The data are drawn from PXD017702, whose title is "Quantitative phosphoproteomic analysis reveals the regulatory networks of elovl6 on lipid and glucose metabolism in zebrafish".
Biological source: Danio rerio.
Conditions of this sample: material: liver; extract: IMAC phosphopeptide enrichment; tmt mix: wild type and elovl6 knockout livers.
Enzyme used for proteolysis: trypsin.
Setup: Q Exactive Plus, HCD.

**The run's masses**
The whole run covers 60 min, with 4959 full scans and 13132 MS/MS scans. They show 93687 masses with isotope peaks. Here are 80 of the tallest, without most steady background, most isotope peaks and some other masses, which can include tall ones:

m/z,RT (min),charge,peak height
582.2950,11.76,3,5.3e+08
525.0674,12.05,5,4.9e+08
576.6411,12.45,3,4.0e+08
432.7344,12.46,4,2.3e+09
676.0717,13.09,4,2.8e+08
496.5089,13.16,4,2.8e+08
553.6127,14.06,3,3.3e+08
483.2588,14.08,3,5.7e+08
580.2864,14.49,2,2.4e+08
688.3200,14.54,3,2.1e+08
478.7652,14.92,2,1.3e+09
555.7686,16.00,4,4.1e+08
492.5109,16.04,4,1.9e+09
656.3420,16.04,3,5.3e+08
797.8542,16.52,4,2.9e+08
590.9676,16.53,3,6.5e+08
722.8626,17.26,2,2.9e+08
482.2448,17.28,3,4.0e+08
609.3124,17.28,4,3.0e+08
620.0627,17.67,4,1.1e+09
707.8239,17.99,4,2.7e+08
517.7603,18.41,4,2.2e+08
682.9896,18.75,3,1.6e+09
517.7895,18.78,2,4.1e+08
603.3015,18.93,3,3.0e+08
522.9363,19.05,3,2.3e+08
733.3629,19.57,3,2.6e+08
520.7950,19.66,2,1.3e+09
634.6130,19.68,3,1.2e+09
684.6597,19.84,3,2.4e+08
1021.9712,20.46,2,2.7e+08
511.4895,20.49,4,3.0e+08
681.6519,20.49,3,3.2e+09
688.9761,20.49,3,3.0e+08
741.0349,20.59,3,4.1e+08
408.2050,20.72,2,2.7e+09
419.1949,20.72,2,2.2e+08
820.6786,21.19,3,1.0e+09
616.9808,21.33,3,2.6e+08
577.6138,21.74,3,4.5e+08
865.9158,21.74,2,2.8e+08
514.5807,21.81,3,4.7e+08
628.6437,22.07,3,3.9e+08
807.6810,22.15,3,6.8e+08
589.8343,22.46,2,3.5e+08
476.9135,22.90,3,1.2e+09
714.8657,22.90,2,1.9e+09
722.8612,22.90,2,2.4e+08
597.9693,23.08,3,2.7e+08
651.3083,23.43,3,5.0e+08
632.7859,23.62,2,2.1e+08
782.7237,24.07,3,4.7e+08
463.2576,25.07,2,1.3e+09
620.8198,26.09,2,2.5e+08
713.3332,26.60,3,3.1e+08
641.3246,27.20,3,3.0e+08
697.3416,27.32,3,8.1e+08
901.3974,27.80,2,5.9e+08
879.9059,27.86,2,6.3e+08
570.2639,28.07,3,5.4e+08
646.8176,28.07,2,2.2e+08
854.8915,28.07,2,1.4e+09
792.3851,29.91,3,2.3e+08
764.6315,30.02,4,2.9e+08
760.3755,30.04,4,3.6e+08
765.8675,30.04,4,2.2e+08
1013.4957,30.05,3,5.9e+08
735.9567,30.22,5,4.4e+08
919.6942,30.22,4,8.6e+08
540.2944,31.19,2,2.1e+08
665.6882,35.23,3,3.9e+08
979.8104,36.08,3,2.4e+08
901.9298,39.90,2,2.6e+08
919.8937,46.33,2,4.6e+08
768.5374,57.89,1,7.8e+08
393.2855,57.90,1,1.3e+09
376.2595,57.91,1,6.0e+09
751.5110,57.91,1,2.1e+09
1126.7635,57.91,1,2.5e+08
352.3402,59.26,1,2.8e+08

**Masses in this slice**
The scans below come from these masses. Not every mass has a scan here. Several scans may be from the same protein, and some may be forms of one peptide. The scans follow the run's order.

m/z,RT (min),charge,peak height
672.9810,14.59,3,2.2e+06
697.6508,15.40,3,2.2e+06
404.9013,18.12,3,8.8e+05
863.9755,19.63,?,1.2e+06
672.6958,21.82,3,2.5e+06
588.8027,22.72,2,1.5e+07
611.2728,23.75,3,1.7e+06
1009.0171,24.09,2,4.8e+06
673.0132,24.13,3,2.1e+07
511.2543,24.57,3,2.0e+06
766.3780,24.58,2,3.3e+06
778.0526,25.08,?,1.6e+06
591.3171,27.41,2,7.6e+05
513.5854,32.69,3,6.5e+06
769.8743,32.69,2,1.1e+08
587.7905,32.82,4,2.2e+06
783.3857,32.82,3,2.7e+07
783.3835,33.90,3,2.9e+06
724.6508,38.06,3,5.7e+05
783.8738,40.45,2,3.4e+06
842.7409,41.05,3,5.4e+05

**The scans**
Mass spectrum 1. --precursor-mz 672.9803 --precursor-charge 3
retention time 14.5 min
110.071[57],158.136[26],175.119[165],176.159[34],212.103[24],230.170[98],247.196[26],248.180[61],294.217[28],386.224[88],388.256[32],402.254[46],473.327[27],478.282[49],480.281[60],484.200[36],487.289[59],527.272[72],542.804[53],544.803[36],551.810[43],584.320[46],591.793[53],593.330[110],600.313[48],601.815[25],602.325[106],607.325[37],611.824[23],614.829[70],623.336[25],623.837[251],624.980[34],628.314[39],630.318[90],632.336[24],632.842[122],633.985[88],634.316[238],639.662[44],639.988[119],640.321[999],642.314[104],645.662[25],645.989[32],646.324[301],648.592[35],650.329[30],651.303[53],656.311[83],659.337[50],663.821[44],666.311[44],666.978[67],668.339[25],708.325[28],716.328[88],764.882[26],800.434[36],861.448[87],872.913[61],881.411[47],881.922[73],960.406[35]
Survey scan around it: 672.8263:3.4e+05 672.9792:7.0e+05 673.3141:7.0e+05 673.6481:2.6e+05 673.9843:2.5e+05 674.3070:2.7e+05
Assigned peaks:
- y1 +R, 175.119
- y6, 716.328
- y8 +ED, 960.406
- b1++ +[+229.1629]-K[+229.1629], 294.217
- b3++ +SE, 402.254
- b7++, 651.303
- b8++ +N, 708.325
- b5-H3PO4++, 480.281
- b6-H3PO4++, 544.803
- b8-H3PO4++, 659.337
- b10-H3PO4++, 764.882
- b12-H3PO4++, 872.913
- prec-H3PO4+++, 640.321
- prec-H2O+++, 666.978
- tag ion, 230.170
Proposed peptide: [+229.1629]-K[+229.1629]SESS[+79.9663]EDNPNTDR
Conf.: favoured, 70%
Alternatives: [+229.1629]-K[+229.1629]SES[+79.9663]SEDNPNTDR [outside chance, 30%]
The doubt is over which residue is modified.
Source protein: Uncharacterized protein crybg2 isoform X1 (crybg2, A0A8M3AL91)

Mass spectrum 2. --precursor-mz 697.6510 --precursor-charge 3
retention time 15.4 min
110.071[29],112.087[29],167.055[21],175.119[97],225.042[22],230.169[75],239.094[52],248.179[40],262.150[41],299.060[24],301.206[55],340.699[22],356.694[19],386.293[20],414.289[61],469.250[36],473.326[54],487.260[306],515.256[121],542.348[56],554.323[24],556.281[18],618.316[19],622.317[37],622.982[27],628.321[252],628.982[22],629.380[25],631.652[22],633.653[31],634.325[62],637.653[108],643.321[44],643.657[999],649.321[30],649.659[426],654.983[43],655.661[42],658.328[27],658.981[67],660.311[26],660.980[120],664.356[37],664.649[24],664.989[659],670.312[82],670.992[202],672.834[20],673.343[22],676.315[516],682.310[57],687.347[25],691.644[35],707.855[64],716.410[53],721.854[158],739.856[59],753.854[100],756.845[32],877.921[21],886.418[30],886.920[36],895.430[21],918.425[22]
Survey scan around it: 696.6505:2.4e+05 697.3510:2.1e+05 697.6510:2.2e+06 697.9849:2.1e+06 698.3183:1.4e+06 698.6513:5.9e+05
Assigned peaks: nothing assigned
Proposed peptide: no reliable match

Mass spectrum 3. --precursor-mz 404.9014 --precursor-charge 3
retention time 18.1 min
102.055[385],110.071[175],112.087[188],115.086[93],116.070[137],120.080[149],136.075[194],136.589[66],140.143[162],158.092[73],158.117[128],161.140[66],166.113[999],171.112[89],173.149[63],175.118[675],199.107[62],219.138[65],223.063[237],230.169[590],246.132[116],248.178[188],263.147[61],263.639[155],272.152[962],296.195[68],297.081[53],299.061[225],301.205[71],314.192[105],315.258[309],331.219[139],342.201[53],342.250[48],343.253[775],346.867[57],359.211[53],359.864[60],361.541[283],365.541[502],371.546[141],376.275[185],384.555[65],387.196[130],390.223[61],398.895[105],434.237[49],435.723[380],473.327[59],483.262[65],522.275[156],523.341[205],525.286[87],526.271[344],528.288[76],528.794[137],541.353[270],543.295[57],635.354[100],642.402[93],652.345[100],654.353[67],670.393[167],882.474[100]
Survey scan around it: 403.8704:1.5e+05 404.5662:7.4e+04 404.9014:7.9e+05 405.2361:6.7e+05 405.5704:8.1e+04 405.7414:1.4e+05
Assigned peaks:
- y1 +R, 175.118
- y2 +R, 331.219
- y2++, 166.113
- y4 +PD, 543.295
- y4++, 272.152
- y6++ +TE, 387.196
- y7++ +P, 435.723
- b1 +[+229.1629]-I, 343.253
- b3 +PT, 541.353
- b4 +E, 670.393
- b6 +PD, 882.474
- y1-NH3, 158.092
- y2-NH3, 314.192
- y4-H2O, 525.286
- y4-NH3, 526.271
- y4-H2O++, 263.147
- y4-NH3++, 263.639
- b3-H2O, 523.341
- a1, 315.258
- a4, 642.402
- prec-H2O+++, 398.895
- internal PT-CO, 171.112
- internal PT, 199.107
- E immonium, 102.055
- R-NH3 immonium, 112.087
- tag ion, 230.169
Proposed peptide: [+229.1629]-IPTEPDRR
Conf.: secure, 99%
Source protein: Phosphatase and actin regulator 4 (phactr4a, A0AB13A991)

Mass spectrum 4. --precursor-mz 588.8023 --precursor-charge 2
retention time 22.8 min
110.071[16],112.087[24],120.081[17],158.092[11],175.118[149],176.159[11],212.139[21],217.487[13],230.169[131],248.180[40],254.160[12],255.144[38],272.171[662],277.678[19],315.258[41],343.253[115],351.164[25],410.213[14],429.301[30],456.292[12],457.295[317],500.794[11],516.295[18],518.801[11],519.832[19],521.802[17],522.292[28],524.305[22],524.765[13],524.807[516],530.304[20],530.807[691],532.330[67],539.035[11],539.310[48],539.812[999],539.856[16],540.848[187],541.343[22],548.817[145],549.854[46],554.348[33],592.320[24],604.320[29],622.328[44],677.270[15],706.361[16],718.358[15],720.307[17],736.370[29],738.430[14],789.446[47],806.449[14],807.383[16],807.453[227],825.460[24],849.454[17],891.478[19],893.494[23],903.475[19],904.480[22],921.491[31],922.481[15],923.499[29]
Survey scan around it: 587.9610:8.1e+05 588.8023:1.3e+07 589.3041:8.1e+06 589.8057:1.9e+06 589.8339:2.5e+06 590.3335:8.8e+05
Assigned peaks:
- y1 +R, 175.118
- y2 +P, 272.171
- y6, 720.307
- b1 +[+229.1629]-L, 343.253
- b2 +N, 457.295
- b3 +P, 554.348
- b5 +PS, 738.430
- y1-NH3, 158.092
- y2-H2O, 254.160
- y2-NH3, 255.144
- y6-H3PO4, 622.328
- y7-H3PO4, 736.370
- b6-H3PO4, 807.453
- a1, 315.258
- a2, 429.301
- prec-H3PO4++, 539.812
- R-NH3 immonium, 112.087
- tag ion, 230.169
Proposed peptide: [+229.1629]-LNPPSS[+79.9663]PR
Conf.: secure, 99%
Source protein: Uncharacterized protein crybg2 isoform X1 (crybg2, A0A8M3AL91)

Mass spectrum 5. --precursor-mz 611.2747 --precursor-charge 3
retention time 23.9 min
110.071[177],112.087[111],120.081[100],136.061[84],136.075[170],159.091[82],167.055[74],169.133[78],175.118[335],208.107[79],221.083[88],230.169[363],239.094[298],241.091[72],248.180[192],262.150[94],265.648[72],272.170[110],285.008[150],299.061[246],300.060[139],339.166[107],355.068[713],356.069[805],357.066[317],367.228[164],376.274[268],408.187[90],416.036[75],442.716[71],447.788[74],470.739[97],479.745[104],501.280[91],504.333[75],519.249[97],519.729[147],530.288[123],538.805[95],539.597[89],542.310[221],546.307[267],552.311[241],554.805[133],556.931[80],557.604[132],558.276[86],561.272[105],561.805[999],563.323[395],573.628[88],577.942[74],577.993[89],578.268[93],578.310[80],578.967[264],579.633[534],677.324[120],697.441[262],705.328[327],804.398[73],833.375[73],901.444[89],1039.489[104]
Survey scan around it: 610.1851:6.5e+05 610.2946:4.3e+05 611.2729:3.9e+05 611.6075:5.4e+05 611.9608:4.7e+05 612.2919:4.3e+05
Assigned peaks:
- y1 +R, 175.118
- y2 +S, 262.150
- y4 +QE, 519.249
- y5 +W, 705.328
- y6 +V, 804.398
- y7 +P, 901.444
- b1 +[+229.1629]-H, 367.228
- b2 +Y, 530.288
- b2++, 265.648
- b3 +M[+15.9949], 677.324
- b3++, 339.166
- y7-NH3++, 442.716
- b5-H3PO4, 833.375
- H immonium, 110.071
- R-NH3 immonium, 112.087
- Y immonium, 136.075
- W immonium, 159.091
- tag ion, 230.169
Proposed peptide: [+229.1629]-HYM[+15.9949]SS[+79.9663]PVWQESR
Conf.: favoured, 80%
Alternatives: [+229.1629]-HYM[+15.9949]S[+79.9663]SPVWQESR [outside chance, 20%]
The doubt is over which residue is modified.
Source protein: Si:ch211-191a24.3 (tns3.2, A0AB13A8N8)

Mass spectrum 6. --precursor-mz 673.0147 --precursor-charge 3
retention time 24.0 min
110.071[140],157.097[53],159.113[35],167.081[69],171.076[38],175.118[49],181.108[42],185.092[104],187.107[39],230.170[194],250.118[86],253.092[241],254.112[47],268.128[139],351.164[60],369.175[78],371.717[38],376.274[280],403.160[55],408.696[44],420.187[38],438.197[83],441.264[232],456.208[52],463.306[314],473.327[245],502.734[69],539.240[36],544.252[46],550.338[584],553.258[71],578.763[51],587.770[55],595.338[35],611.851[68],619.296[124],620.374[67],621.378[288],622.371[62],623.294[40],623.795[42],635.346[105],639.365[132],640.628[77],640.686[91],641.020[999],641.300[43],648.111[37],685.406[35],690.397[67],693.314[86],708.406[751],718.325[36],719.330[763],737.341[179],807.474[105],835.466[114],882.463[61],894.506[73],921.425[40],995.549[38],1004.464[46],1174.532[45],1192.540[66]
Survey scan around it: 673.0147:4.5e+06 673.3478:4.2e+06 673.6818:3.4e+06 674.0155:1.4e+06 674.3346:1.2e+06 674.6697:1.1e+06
Assigned peaks:
- y1 +K[+229.1629], 376.274
- y2 +S, 463.306
- y3 +S, 550.338
- y4 +A, 621.378
- y5 +S, 708.406
- y6 +V, 807.474
- y7 +S, 894.506
- y8 +T, 995.549
- b3 +[+229.1629]-AAS[+79.9663], 539.240
- b5 +PT, 737.341
- b7 +PS, 921.425
- y5-H2O, 690.397
- b3-H3PO4, 441.264
- b5-H3PO4, 639.365
- b5-H2O, 719.330
- b8-H2O, 1004.464
- b10-H2O, 1192.540
- internal PS-CO, 157.097
- internal SV-CO, 159.113
- internal PS-H2O, 167.081
- internal PS, 185.092
- internal SV, 187.107
- tag ion, 230.170
Proposed peptide: [+229.1629]-AAS[+79.9663]PTPSTTSVSASSK[+229.1629]
Conf.: secure, 99%
Source protein: CAP-Gly domain-containing linker protein 1 isoform X1 (clip1a, A0AA54CQ70)

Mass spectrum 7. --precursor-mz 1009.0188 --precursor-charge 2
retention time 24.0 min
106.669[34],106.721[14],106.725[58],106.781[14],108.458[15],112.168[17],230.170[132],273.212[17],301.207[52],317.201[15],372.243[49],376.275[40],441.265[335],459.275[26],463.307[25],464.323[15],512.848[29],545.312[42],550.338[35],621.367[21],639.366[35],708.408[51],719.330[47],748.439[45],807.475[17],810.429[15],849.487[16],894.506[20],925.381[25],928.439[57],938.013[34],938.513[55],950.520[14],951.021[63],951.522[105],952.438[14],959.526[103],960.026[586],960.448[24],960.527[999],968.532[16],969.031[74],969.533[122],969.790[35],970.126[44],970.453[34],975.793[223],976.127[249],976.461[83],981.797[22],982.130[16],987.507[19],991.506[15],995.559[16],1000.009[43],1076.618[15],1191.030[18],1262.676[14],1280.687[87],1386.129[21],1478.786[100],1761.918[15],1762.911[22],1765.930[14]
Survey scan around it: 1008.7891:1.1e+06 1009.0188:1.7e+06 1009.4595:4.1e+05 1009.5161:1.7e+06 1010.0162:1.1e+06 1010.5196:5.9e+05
The same neutral mass as scan 6, at another charge and at about the same time. Shared peaks include that scan's y1, y2, y3, y5, y6, y7 and y8.
Assigned peaks:
- y1 +K[+229.1629], 376.275
- y2 +S, 463.307
- y3 +S, 550.338
- y5 +SA, 708.408
- y6 +V, 807.475
- y7 +S, 894.506
- y8 +T, 995.559
- y11 +PST, 1280.687
- y13 +PT, 1478.786
- b1 +[+229.1629]-A, 301.207
- b2 +A, 372.243
- y11-H2O, 1262.676
- b3-H3PO4, 441.265
- b5-H3PO4, 639.366
- b5-H2O, 719.330
- a1, 273.212
- prec-H3PO4++, 960.026
- prec-H2O++, 1000.009
- tag ion, 230.170
- prec-H3PO4++ isotope, 960.527
Proposed peptide: [+229.1629]-AAS[+79.9663]PTPSTTSVSASSK[+229.1629]
Conf.: secure, 98%
Source protein: CAP-Gly domain-containing linker protein 1 isoform X1 (clip1a, A0AA54CQ70)

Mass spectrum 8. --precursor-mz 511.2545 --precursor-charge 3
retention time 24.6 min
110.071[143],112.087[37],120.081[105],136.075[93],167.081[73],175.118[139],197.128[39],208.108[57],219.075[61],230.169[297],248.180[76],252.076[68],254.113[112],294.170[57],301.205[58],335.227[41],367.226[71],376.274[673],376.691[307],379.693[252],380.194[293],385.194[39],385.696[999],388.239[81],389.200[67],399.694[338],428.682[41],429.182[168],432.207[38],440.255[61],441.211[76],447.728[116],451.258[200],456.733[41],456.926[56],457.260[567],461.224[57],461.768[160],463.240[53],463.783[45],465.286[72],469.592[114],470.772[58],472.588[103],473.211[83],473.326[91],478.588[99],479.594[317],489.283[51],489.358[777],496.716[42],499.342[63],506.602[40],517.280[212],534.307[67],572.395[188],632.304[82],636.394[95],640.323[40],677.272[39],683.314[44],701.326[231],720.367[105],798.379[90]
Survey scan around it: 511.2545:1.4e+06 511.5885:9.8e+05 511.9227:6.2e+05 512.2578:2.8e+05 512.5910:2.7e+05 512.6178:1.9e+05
Assigned peaks:
- y1 +K[+229.1629], 376.274
- y2 +L, 489.358
- y3 +M[+15.9949], 636.394
- y4++ +P, 367.226
- b1 +[+229.1629]-A, 301.205
- b2 +S, 388.239
- b3 +E, 517.280
- b4 +D, 632.304
- y3-CH4SO, 572.395
- y4-CH4SO++, 335.227
- b5-H3PO4, 701.326
- b6-H3PO4, 798.379
- a3, 489.283
- prec-H3PO4+++, 478.588
- tag ion, 230.169
Proposed peptide: [+229.1629]-ASEDS[+79.9663]PM[+15.9949]LK[+229.1629]
Conf.: secure, 99%
Source protein: Uncharacterized protein crybg2 isoform X1 (crybg2, A0A8M3AL91)

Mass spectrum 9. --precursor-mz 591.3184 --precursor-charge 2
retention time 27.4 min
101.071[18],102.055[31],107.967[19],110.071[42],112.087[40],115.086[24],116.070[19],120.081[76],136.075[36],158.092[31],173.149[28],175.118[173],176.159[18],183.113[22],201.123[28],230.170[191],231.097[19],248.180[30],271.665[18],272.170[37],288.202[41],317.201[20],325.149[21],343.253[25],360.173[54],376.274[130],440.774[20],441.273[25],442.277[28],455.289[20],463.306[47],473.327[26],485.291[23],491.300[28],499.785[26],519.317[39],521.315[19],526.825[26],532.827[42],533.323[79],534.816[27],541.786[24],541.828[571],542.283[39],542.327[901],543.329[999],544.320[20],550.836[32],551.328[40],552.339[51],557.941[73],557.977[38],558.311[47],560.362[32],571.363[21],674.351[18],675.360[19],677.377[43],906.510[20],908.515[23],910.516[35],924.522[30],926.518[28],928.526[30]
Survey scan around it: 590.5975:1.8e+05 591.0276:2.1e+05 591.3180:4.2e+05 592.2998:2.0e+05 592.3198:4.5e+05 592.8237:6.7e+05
Assigned peaks: nothing assigned
Proposed peptide: unidentified

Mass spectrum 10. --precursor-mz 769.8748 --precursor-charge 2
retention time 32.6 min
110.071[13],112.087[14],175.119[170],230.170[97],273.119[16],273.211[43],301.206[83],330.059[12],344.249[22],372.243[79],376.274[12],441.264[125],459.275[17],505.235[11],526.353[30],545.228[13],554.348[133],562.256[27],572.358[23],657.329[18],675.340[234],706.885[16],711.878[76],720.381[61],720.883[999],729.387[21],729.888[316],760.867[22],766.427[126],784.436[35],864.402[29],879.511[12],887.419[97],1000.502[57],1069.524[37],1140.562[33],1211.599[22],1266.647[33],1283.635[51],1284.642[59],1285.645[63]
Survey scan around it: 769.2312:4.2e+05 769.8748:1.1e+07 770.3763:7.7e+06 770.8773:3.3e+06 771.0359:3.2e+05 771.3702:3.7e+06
Assigned peaks:
- y1 +R, 175.119
- y5, 505.235
- y6 +G, 562.256
- y7 +I, 675.340
- y9 +PD, 887.419
- y10 +L, 1000.502
- b1 +[+229.1629]-A, 301.206
- b2 +A, 372.243
- b6, 864.402
- y2-NH3, 273.119
- y6-NH3, 545.228
- y7-H2O, 657.329
- y11-H3PO4, 1069.524
- y12-H3PO4, 1140.562
- b3-H3PO4, 441.264
- b4-H3PO4, 554.348
- b6-H3PO4, 766.427
- b7-H3PO4, 879.511
- b12-H3PO4, 1266.647
- a1, 273.211
- a2, 344.249
- prec-H3PO4++, 720.883
- prec-H2O++, 760.867
- R-NH3 immonium, 112.087
- tag ion, 230.170
Proposed peptide: [+229.1629]-AAS[+79.9663]LPDIGSGADR
Conf.: secure, 99%
Source protein: Uncharacterized protein crybg2 isoform X1 (crybg2, A0A8M3AL91)

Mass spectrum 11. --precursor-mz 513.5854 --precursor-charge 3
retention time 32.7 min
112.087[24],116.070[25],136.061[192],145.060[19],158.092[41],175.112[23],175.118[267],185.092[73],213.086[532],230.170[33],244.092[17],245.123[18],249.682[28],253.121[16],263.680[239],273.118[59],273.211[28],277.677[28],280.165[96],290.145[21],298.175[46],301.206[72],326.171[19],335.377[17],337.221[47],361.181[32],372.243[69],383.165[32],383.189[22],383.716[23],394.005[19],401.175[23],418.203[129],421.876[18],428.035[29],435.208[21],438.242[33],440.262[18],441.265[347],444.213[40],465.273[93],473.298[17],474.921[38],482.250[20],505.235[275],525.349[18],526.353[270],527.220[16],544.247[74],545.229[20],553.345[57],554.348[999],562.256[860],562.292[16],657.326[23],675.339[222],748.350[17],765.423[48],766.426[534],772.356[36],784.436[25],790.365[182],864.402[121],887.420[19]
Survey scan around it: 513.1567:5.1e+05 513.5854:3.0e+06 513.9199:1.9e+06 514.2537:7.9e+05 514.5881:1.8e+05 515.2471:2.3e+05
The same neutral mass as scan 10, in a different charge state and at about the same time. Shared peaks include scan 10's b1, b2, b6, y1, y5, y6, y7 and y9.
Assigned peaks:
- y1 +R, 175.118
- y2 +D, 290.145
- y3 +A, 361.181
- y4 +G, 418.203
- y5 +S, 505.235
- y5++, 253.121
- y6 +G, 562.256
- y7 +I, 675.339
- y8 +D, 790.365
- y9 +P, 887.420
- y9++, 444.213
- b1 +[+229.1629]-A, 301.206
- b2 +A, 372.243
- b6, 864.402
- y1-NH3, 158.092
- y2-NH3, 273.118
- y4-NH3, 401.175
- y6-H2O, 544.247
- y6-NH3, 545.229
- y7-H2O, 657.326
- y8-H2O, 772.356
- y9-H2O++, 435.208
- b3-H3PO4, 441.265
- b4-H3PO4, 554.348
- b6-H3PO4, 766.426
- a1, 273.211
- internal GS, 145.060
- internal PD-CO, 185.092
- internal PD, 213.086
- internal GAD, 244.092
- internal LPD, 326.171
- internal PDIG, 383.189
- R-NH3 immonium, 112.087
- tag ion, 230.170
Proposed peptide: [+229.1629]-AAS[+79.9663]LPDIGSGADR
Conf.: secure, 99%
Source protein: Uncharacterized protein crybg2 isoform X1 (crybg2, A0A8M3AL91)

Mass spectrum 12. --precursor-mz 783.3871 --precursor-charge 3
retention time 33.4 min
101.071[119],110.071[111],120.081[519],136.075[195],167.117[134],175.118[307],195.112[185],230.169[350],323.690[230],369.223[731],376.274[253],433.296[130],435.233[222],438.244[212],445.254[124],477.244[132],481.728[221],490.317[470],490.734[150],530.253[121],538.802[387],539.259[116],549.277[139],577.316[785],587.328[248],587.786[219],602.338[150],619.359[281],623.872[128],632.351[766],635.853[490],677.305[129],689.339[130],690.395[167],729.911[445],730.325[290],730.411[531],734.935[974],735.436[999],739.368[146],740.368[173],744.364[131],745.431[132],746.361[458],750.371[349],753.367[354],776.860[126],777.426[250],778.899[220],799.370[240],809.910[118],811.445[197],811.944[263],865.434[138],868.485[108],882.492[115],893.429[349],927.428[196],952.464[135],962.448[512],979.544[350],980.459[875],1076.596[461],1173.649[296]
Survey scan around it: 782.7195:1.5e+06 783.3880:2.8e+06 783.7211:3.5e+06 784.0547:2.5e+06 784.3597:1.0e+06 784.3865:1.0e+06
Assigned peaks:
- y1 +R, 175.118
- y3 +PP, 369.223
- y6 +PPS[+79.9663], 730.325
- y8++ +HI, 490.734
- y9++ +P, 539.259
- y10++ +P, 587.786
- b5, 689.339
- b6 +G, 746.361
- b7 +F, 893.429
- b8 +S, 980.459
- b13++, 753.367
- b14++ +I, 809.910
- y4-H3PO4, 438.244
- y6-H3PO4, 632.351
- y7-H3PO4, 745.431
- y8-H3PO4, 882.492
- y8-H2O++, 481.728
- y9-H3PO4, 979.544
- y9-H2O++, 530.253
- y10-H3PO4, 1076.596
- y10-H3PO4++, 538.802
- y11-H3PO4, 1173.649
- y11-H3PO4++, 587.328
- y12-H3PO4++, 635.853
- b8-H2O, 962.448
- b13-H2O++, 744.364
- a7, 865.434
- a8, 952.464
- internal PP-CO, 167.117
- internal PP, 195.112
- internal PPHI, 445.254
- H immonium, 110.071
- F immonium, 120.081
- tag ion, 230.169
Proposed peptide: [+229.1629]-NSNSGGFSPPPPHIPPS[+79.9663]PPR
Conf.: secure, 99%
Source protein: Phosphatase and actin regulator 4 (phactr4a, A0AB13A991)

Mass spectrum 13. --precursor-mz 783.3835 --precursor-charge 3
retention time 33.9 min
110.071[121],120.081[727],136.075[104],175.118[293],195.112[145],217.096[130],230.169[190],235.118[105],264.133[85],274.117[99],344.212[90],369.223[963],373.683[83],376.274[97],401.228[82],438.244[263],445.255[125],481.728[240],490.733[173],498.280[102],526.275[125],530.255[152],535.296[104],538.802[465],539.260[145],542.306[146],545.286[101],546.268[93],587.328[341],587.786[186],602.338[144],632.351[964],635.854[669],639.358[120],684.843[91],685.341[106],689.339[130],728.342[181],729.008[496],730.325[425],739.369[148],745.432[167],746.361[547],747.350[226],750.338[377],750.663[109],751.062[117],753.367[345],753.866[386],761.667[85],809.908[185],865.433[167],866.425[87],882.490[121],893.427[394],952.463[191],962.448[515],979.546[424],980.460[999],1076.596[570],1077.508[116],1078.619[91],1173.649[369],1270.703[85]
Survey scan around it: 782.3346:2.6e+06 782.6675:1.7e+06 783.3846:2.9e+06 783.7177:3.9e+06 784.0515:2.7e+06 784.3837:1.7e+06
The same precursor as scan 12. Shared peaks include scan 12's b13++, b14++, y1, y3, y6, y8++, y9++ and y10++.
Assigned peaks:
- y1 +R, 175.118
- y3 +PP, 369.223
- y6 +PPS[+79.9663], 730.325
- y8++ +HI, 490.733
- y9++ +P, 539.260
- y10++ +P, 587.786
- y12++ +PP, 684.843
- b1 +[+229.1629]-N, 344.212
- b3 +SN, 545.286
- b5 +SG, 689.339
- b6 +G, 746.361
- b7 +F, 893.427
- b8 +S, 980.460
- b9 +P, 1077.508
- b13++, 753.367
- b14++ +I, 809.908
- y4-H3PO4, 438.244
- y5-H3PO4, 535.296
- y6-H3PO4, 632.351
- y7-H3PO4, 745.432
- y8-H3PO4, 882.490
- y8-H2O++, 481.728
- y9-H3PO4, 979.546
- y9-H2O++, 530.255
- y10-H3PO4, 1076.596
- y10-H3PO4++, 538.802
- y11-H3PO4, 1173.649
- y11-H3PO4++, 587.328
- y12-H3PO4, 1270.703
- y12-H3PO4++, 635.854
- b6-H2O, 728.342
- b8-H2O, 962.448
- a7, 865.433
- a8, 952.463
- internal PP, 195.112
- internal PH, 235.118
- internal PPHI, 445.255
- internal PPPPH, 526.275
- internal PPPHI, 542.306
- internal PPPPHI, 639.358
- H immonium, 110.071
- F immonium, 120.081
- tag ion, 230.169
- y12++ isotope, 685.341
- b13++ isotope, 753.866
Proposed peptide: [+229.1629]-NSNSGGFSPPPPHIPPS[+79.9663]PPR
Conf.: secure, 99%
Source protein: Phosphatase and actin regulator 4 (phactr4a, A0AB13A991)

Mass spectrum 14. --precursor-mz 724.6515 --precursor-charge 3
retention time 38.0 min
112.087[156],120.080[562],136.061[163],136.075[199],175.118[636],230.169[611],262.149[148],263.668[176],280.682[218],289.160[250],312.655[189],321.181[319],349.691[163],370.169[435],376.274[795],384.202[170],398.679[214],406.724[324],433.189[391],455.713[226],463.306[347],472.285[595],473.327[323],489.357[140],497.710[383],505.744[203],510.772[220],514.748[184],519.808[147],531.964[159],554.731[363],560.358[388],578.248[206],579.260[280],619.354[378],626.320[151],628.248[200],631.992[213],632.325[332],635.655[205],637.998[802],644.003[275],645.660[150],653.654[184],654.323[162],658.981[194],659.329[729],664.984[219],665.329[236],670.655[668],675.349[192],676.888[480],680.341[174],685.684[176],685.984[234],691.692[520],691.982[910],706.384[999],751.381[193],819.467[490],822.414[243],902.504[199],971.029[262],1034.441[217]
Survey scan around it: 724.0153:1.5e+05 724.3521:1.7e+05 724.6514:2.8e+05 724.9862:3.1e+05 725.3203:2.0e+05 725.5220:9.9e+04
Assigned peaks:
- y1 +R, 175.118
- y2 +S, 262.149
- y4 +PL, 472.285
- y5 +F, 619.354
- y6 +S, 706.384
- y7 +L, 819.467
- b3++ +[+229.1629]-RGT[+79.9663], 312.655
- b4++ +D, 370.169
- b5++ +G, 398.679
- y8-CH4SO, 902.504
- b3-H3PO4++, 263.668
- b4-H3PO4++, 321.181
- b5-H3PO4++, 349.691
- b6-H3PO4++, 433.189
- b7-H3PO4++, 497.710
- b8-H3PO4++, 554.731
- b9-H3PO4++, 628.248
- R-NH3 immonium, 112.087
- F immonium, 120.080
- tag ion, 230.169
Proposed peptide: [+229.1629]-RGT[+79.9663]DGS[+79.9663]ENM[+15.9949]LSFPLSR
Conf.: secure, 99%
Source protein: Si:ch211-191a24.3 (tns3.2, A0AB13A8N8)

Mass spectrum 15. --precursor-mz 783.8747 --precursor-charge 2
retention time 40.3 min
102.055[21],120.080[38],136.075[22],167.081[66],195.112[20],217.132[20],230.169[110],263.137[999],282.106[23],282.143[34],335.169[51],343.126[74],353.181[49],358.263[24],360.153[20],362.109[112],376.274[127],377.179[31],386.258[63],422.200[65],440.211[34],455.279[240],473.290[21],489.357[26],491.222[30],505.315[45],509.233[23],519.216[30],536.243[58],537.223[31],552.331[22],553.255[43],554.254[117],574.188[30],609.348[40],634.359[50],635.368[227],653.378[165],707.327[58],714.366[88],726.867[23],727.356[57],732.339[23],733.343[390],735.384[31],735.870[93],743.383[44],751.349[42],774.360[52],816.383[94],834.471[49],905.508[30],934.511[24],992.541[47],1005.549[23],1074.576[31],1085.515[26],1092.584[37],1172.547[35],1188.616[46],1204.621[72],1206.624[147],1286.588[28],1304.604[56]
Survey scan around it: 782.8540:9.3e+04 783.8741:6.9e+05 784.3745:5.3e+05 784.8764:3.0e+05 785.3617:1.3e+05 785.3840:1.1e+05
Assigned peaks:
- y2 +PF, 263.137
- y3 +N, 377.179
- y8, 816.383
- b2 +[+229.1629]-GV, 386.258
- b3 +S[+79.9663], 553.255
- b5 +PT, 751.349
- b11, 1304.604
- y3-NH3, 360.153
- b3-H3PO4, 455.279
- b4-H3PO4, 552.331
- b5-H3PO4, 653.378
- b5-H2O, 733.343
- b8-H3PO4, 934.511
- b9-H3PO4, 1005.549
- b9-H2O, 1085.515
- b10-H3PO4, 1092.584
- b10-H2O, 1172.547
- b11-H3PO4, 1206.624
- b11-H2O, 1286.588
- a2, 358.263
- internal PP, 195.112
- internal PPS, 282.143
- internal PPSA, 353.181
- internal PPSAS, 440.211
- internal PPSASN, 554.254
- F immonium, 120.080
- tag ion, 230.169
Proposed peptide: [+229.1629]-GVS[+79.9663]PTPPSASNPF
Conf.: secure, 99%
Source protein: Epsin-1 isoform X1 (epn1a, A0AC58HG26)

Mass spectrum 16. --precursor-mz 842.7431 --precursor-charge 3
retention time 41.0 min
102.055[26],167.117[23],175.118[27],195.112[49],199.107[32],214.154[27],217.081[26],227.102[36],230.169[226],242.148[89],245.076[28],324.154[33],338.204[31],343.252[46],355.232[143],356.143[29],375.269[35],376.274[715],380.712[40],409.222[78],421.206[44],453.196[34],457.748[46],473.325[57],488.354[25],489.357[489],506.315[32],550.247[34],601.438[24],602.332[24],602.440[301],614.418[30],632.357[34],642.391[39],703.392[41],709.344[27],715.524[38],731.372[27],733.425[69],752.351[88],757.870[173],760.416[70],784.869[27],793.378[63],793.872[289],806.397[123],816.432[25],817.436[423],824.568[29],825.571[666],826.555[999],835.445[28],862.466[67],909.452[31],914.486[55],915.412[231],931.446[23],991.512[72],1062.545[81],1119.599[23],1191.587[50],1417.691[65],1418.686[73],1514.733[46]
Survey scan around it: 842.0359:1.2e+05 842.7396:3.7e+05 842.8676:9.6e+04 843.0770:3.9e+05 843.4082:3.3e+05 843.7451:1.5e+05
Assigned peaks:
- y4, 733.425
- y5 +E, 862.466
- y6 +E, 991.512
- y7 +A, 1062.545
- y8 +E, 1191.587
- y10 +PE, 1417.691
- y10++, 709.344
- y11 +P, 1514.733
- y11++, 757.870
- y12++ +P, 806.397
- b1 +[+229.1629]-L, 343.252
- b2 +Y, 506.315
- b7, 915.412
- b4-H3PO4, 632.357
- b5-H3PO4, 703.392
- b6-H3PO4, 760.416
- b7-H3PO4, 817.436
- b8-H3PO4, 914.486
- internal PPE, 324.154
- internal PEE, 356.143
- internal PPPE, 421.206
- internal PPEE, 453.196
- internal PPPEE, 550.247
- internal EK[+229.1629]D, 602.332
- internal EEK[+229.1629]D, 731.372
- E immonium, 102.055
- tag ion, 230.169
- y10 isotope, 1418.686
Proposed peptide: [+229.1629]-LYGS[+79.9663]AGGPPPEEAEEK[+229.1629]DEL
Conf.: secure, 99%
Source protein: Endoplasmic reticulum chaperone BIP (hspa5, Q7SZD3)

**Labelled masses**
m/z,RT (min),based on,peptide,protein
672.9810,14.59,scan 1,[+229.1629]-K[+229.1629]SESS[+79.9663]EDNPNTDR (site uncertain),crybg2
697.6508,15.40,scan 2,unlabelled,-
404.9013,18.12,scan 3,[+229.1629]-IPTEPDRR,phactr4a
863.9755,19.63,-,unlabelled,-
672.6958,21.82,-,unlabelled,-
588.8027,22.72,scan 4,[+229.1629]-LNPPSS[+79.9663]PR,crybg2
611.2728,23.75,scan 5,[+229.1629]-HYM[+15.9949]SS[+79.9663]PVWQESR (site uncertain),tns3.2
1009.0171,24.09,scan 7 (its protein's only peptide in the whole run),[+229.1629]-AAS[+79.9663]PTPSTTSVSASSK[+229.1629],clip1a (rests on one peptide)
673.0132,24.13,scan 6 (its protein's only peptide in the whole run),[+229.1629]-AAS[+79.9663]PTPSTTSVSASSK[+229.1629],clip1a (rests on one peptide)
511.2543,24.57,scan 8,[+229.1629]-ASEDS[+79.9663]PM[+15.9949]LK[+229.1629],crybg2
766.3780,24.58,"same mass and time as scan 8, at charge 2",[+229.1629]-ASEDS[+79.9663]PM[+15.9949]LK[+229.1629],crybg2
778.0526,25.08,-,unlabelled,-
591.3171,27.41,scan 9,unlabelled,-
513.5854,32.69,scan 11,[+229.1629]-AAS[+79.9663]LPDIGSGADR,crybg2
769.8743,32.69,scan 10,[+229.1629]-AAS[+79.9663]LPDIGSGADR,crybg2
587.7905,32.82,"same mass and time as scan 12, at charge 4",[+229.1629]-NSNSGGFSPPPPHIPPS[+79.9663]PPR,phactr4a
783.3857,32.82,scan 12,[+229.1629]-NSNSGGFSPPPPHIPPS[+79.9663]PPR,phactr4a
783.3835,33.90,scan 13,[+229.1629]-NSNSGGFSPPPPHIPPS[+79.9663]PPR,phactr4a
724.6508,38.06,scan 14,[+229.1629]-RGT[+79.9663]DGS[+79.9663]ENM[+15.9949]LSFPLSR,tns3.2
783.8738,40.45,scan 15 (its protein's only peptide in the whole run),[+229.1629]-GVS[+79.9663]PTPPSASNPF,epn1a (rests on one peptide)
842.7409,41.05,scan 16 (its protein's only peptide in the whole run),[+229.1629]-LYGS[+79.9663]AGGPPPEEAEEK[+229.1629]DEL,hspa5 (rests on one peptide)

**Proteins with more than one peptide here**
- Scans 1, 4, 8, 10 and 11: 4 peptides of Uncharacterized protein crybg2 isoform X1 (crybg2, A0A8M3AL91). These scans cover residues 47-59, 1271-1279, 1514-1521 and 1815-1827 of its 2679 residues.
- Scans 3, 12 and 13: 2 peptides of Phosphatase and actin regulator 4 (phactr4a, A0AB13A991). These scans cover residues 177-184 and 702-721 of its 1056 residues.
- Scans 5 and 14: 2 peptides of Si:ch211-191a24.3 (tns3.2, A0AB13A8N8). These scans cover residues 708-719 and 852-867 of its 1182 residues.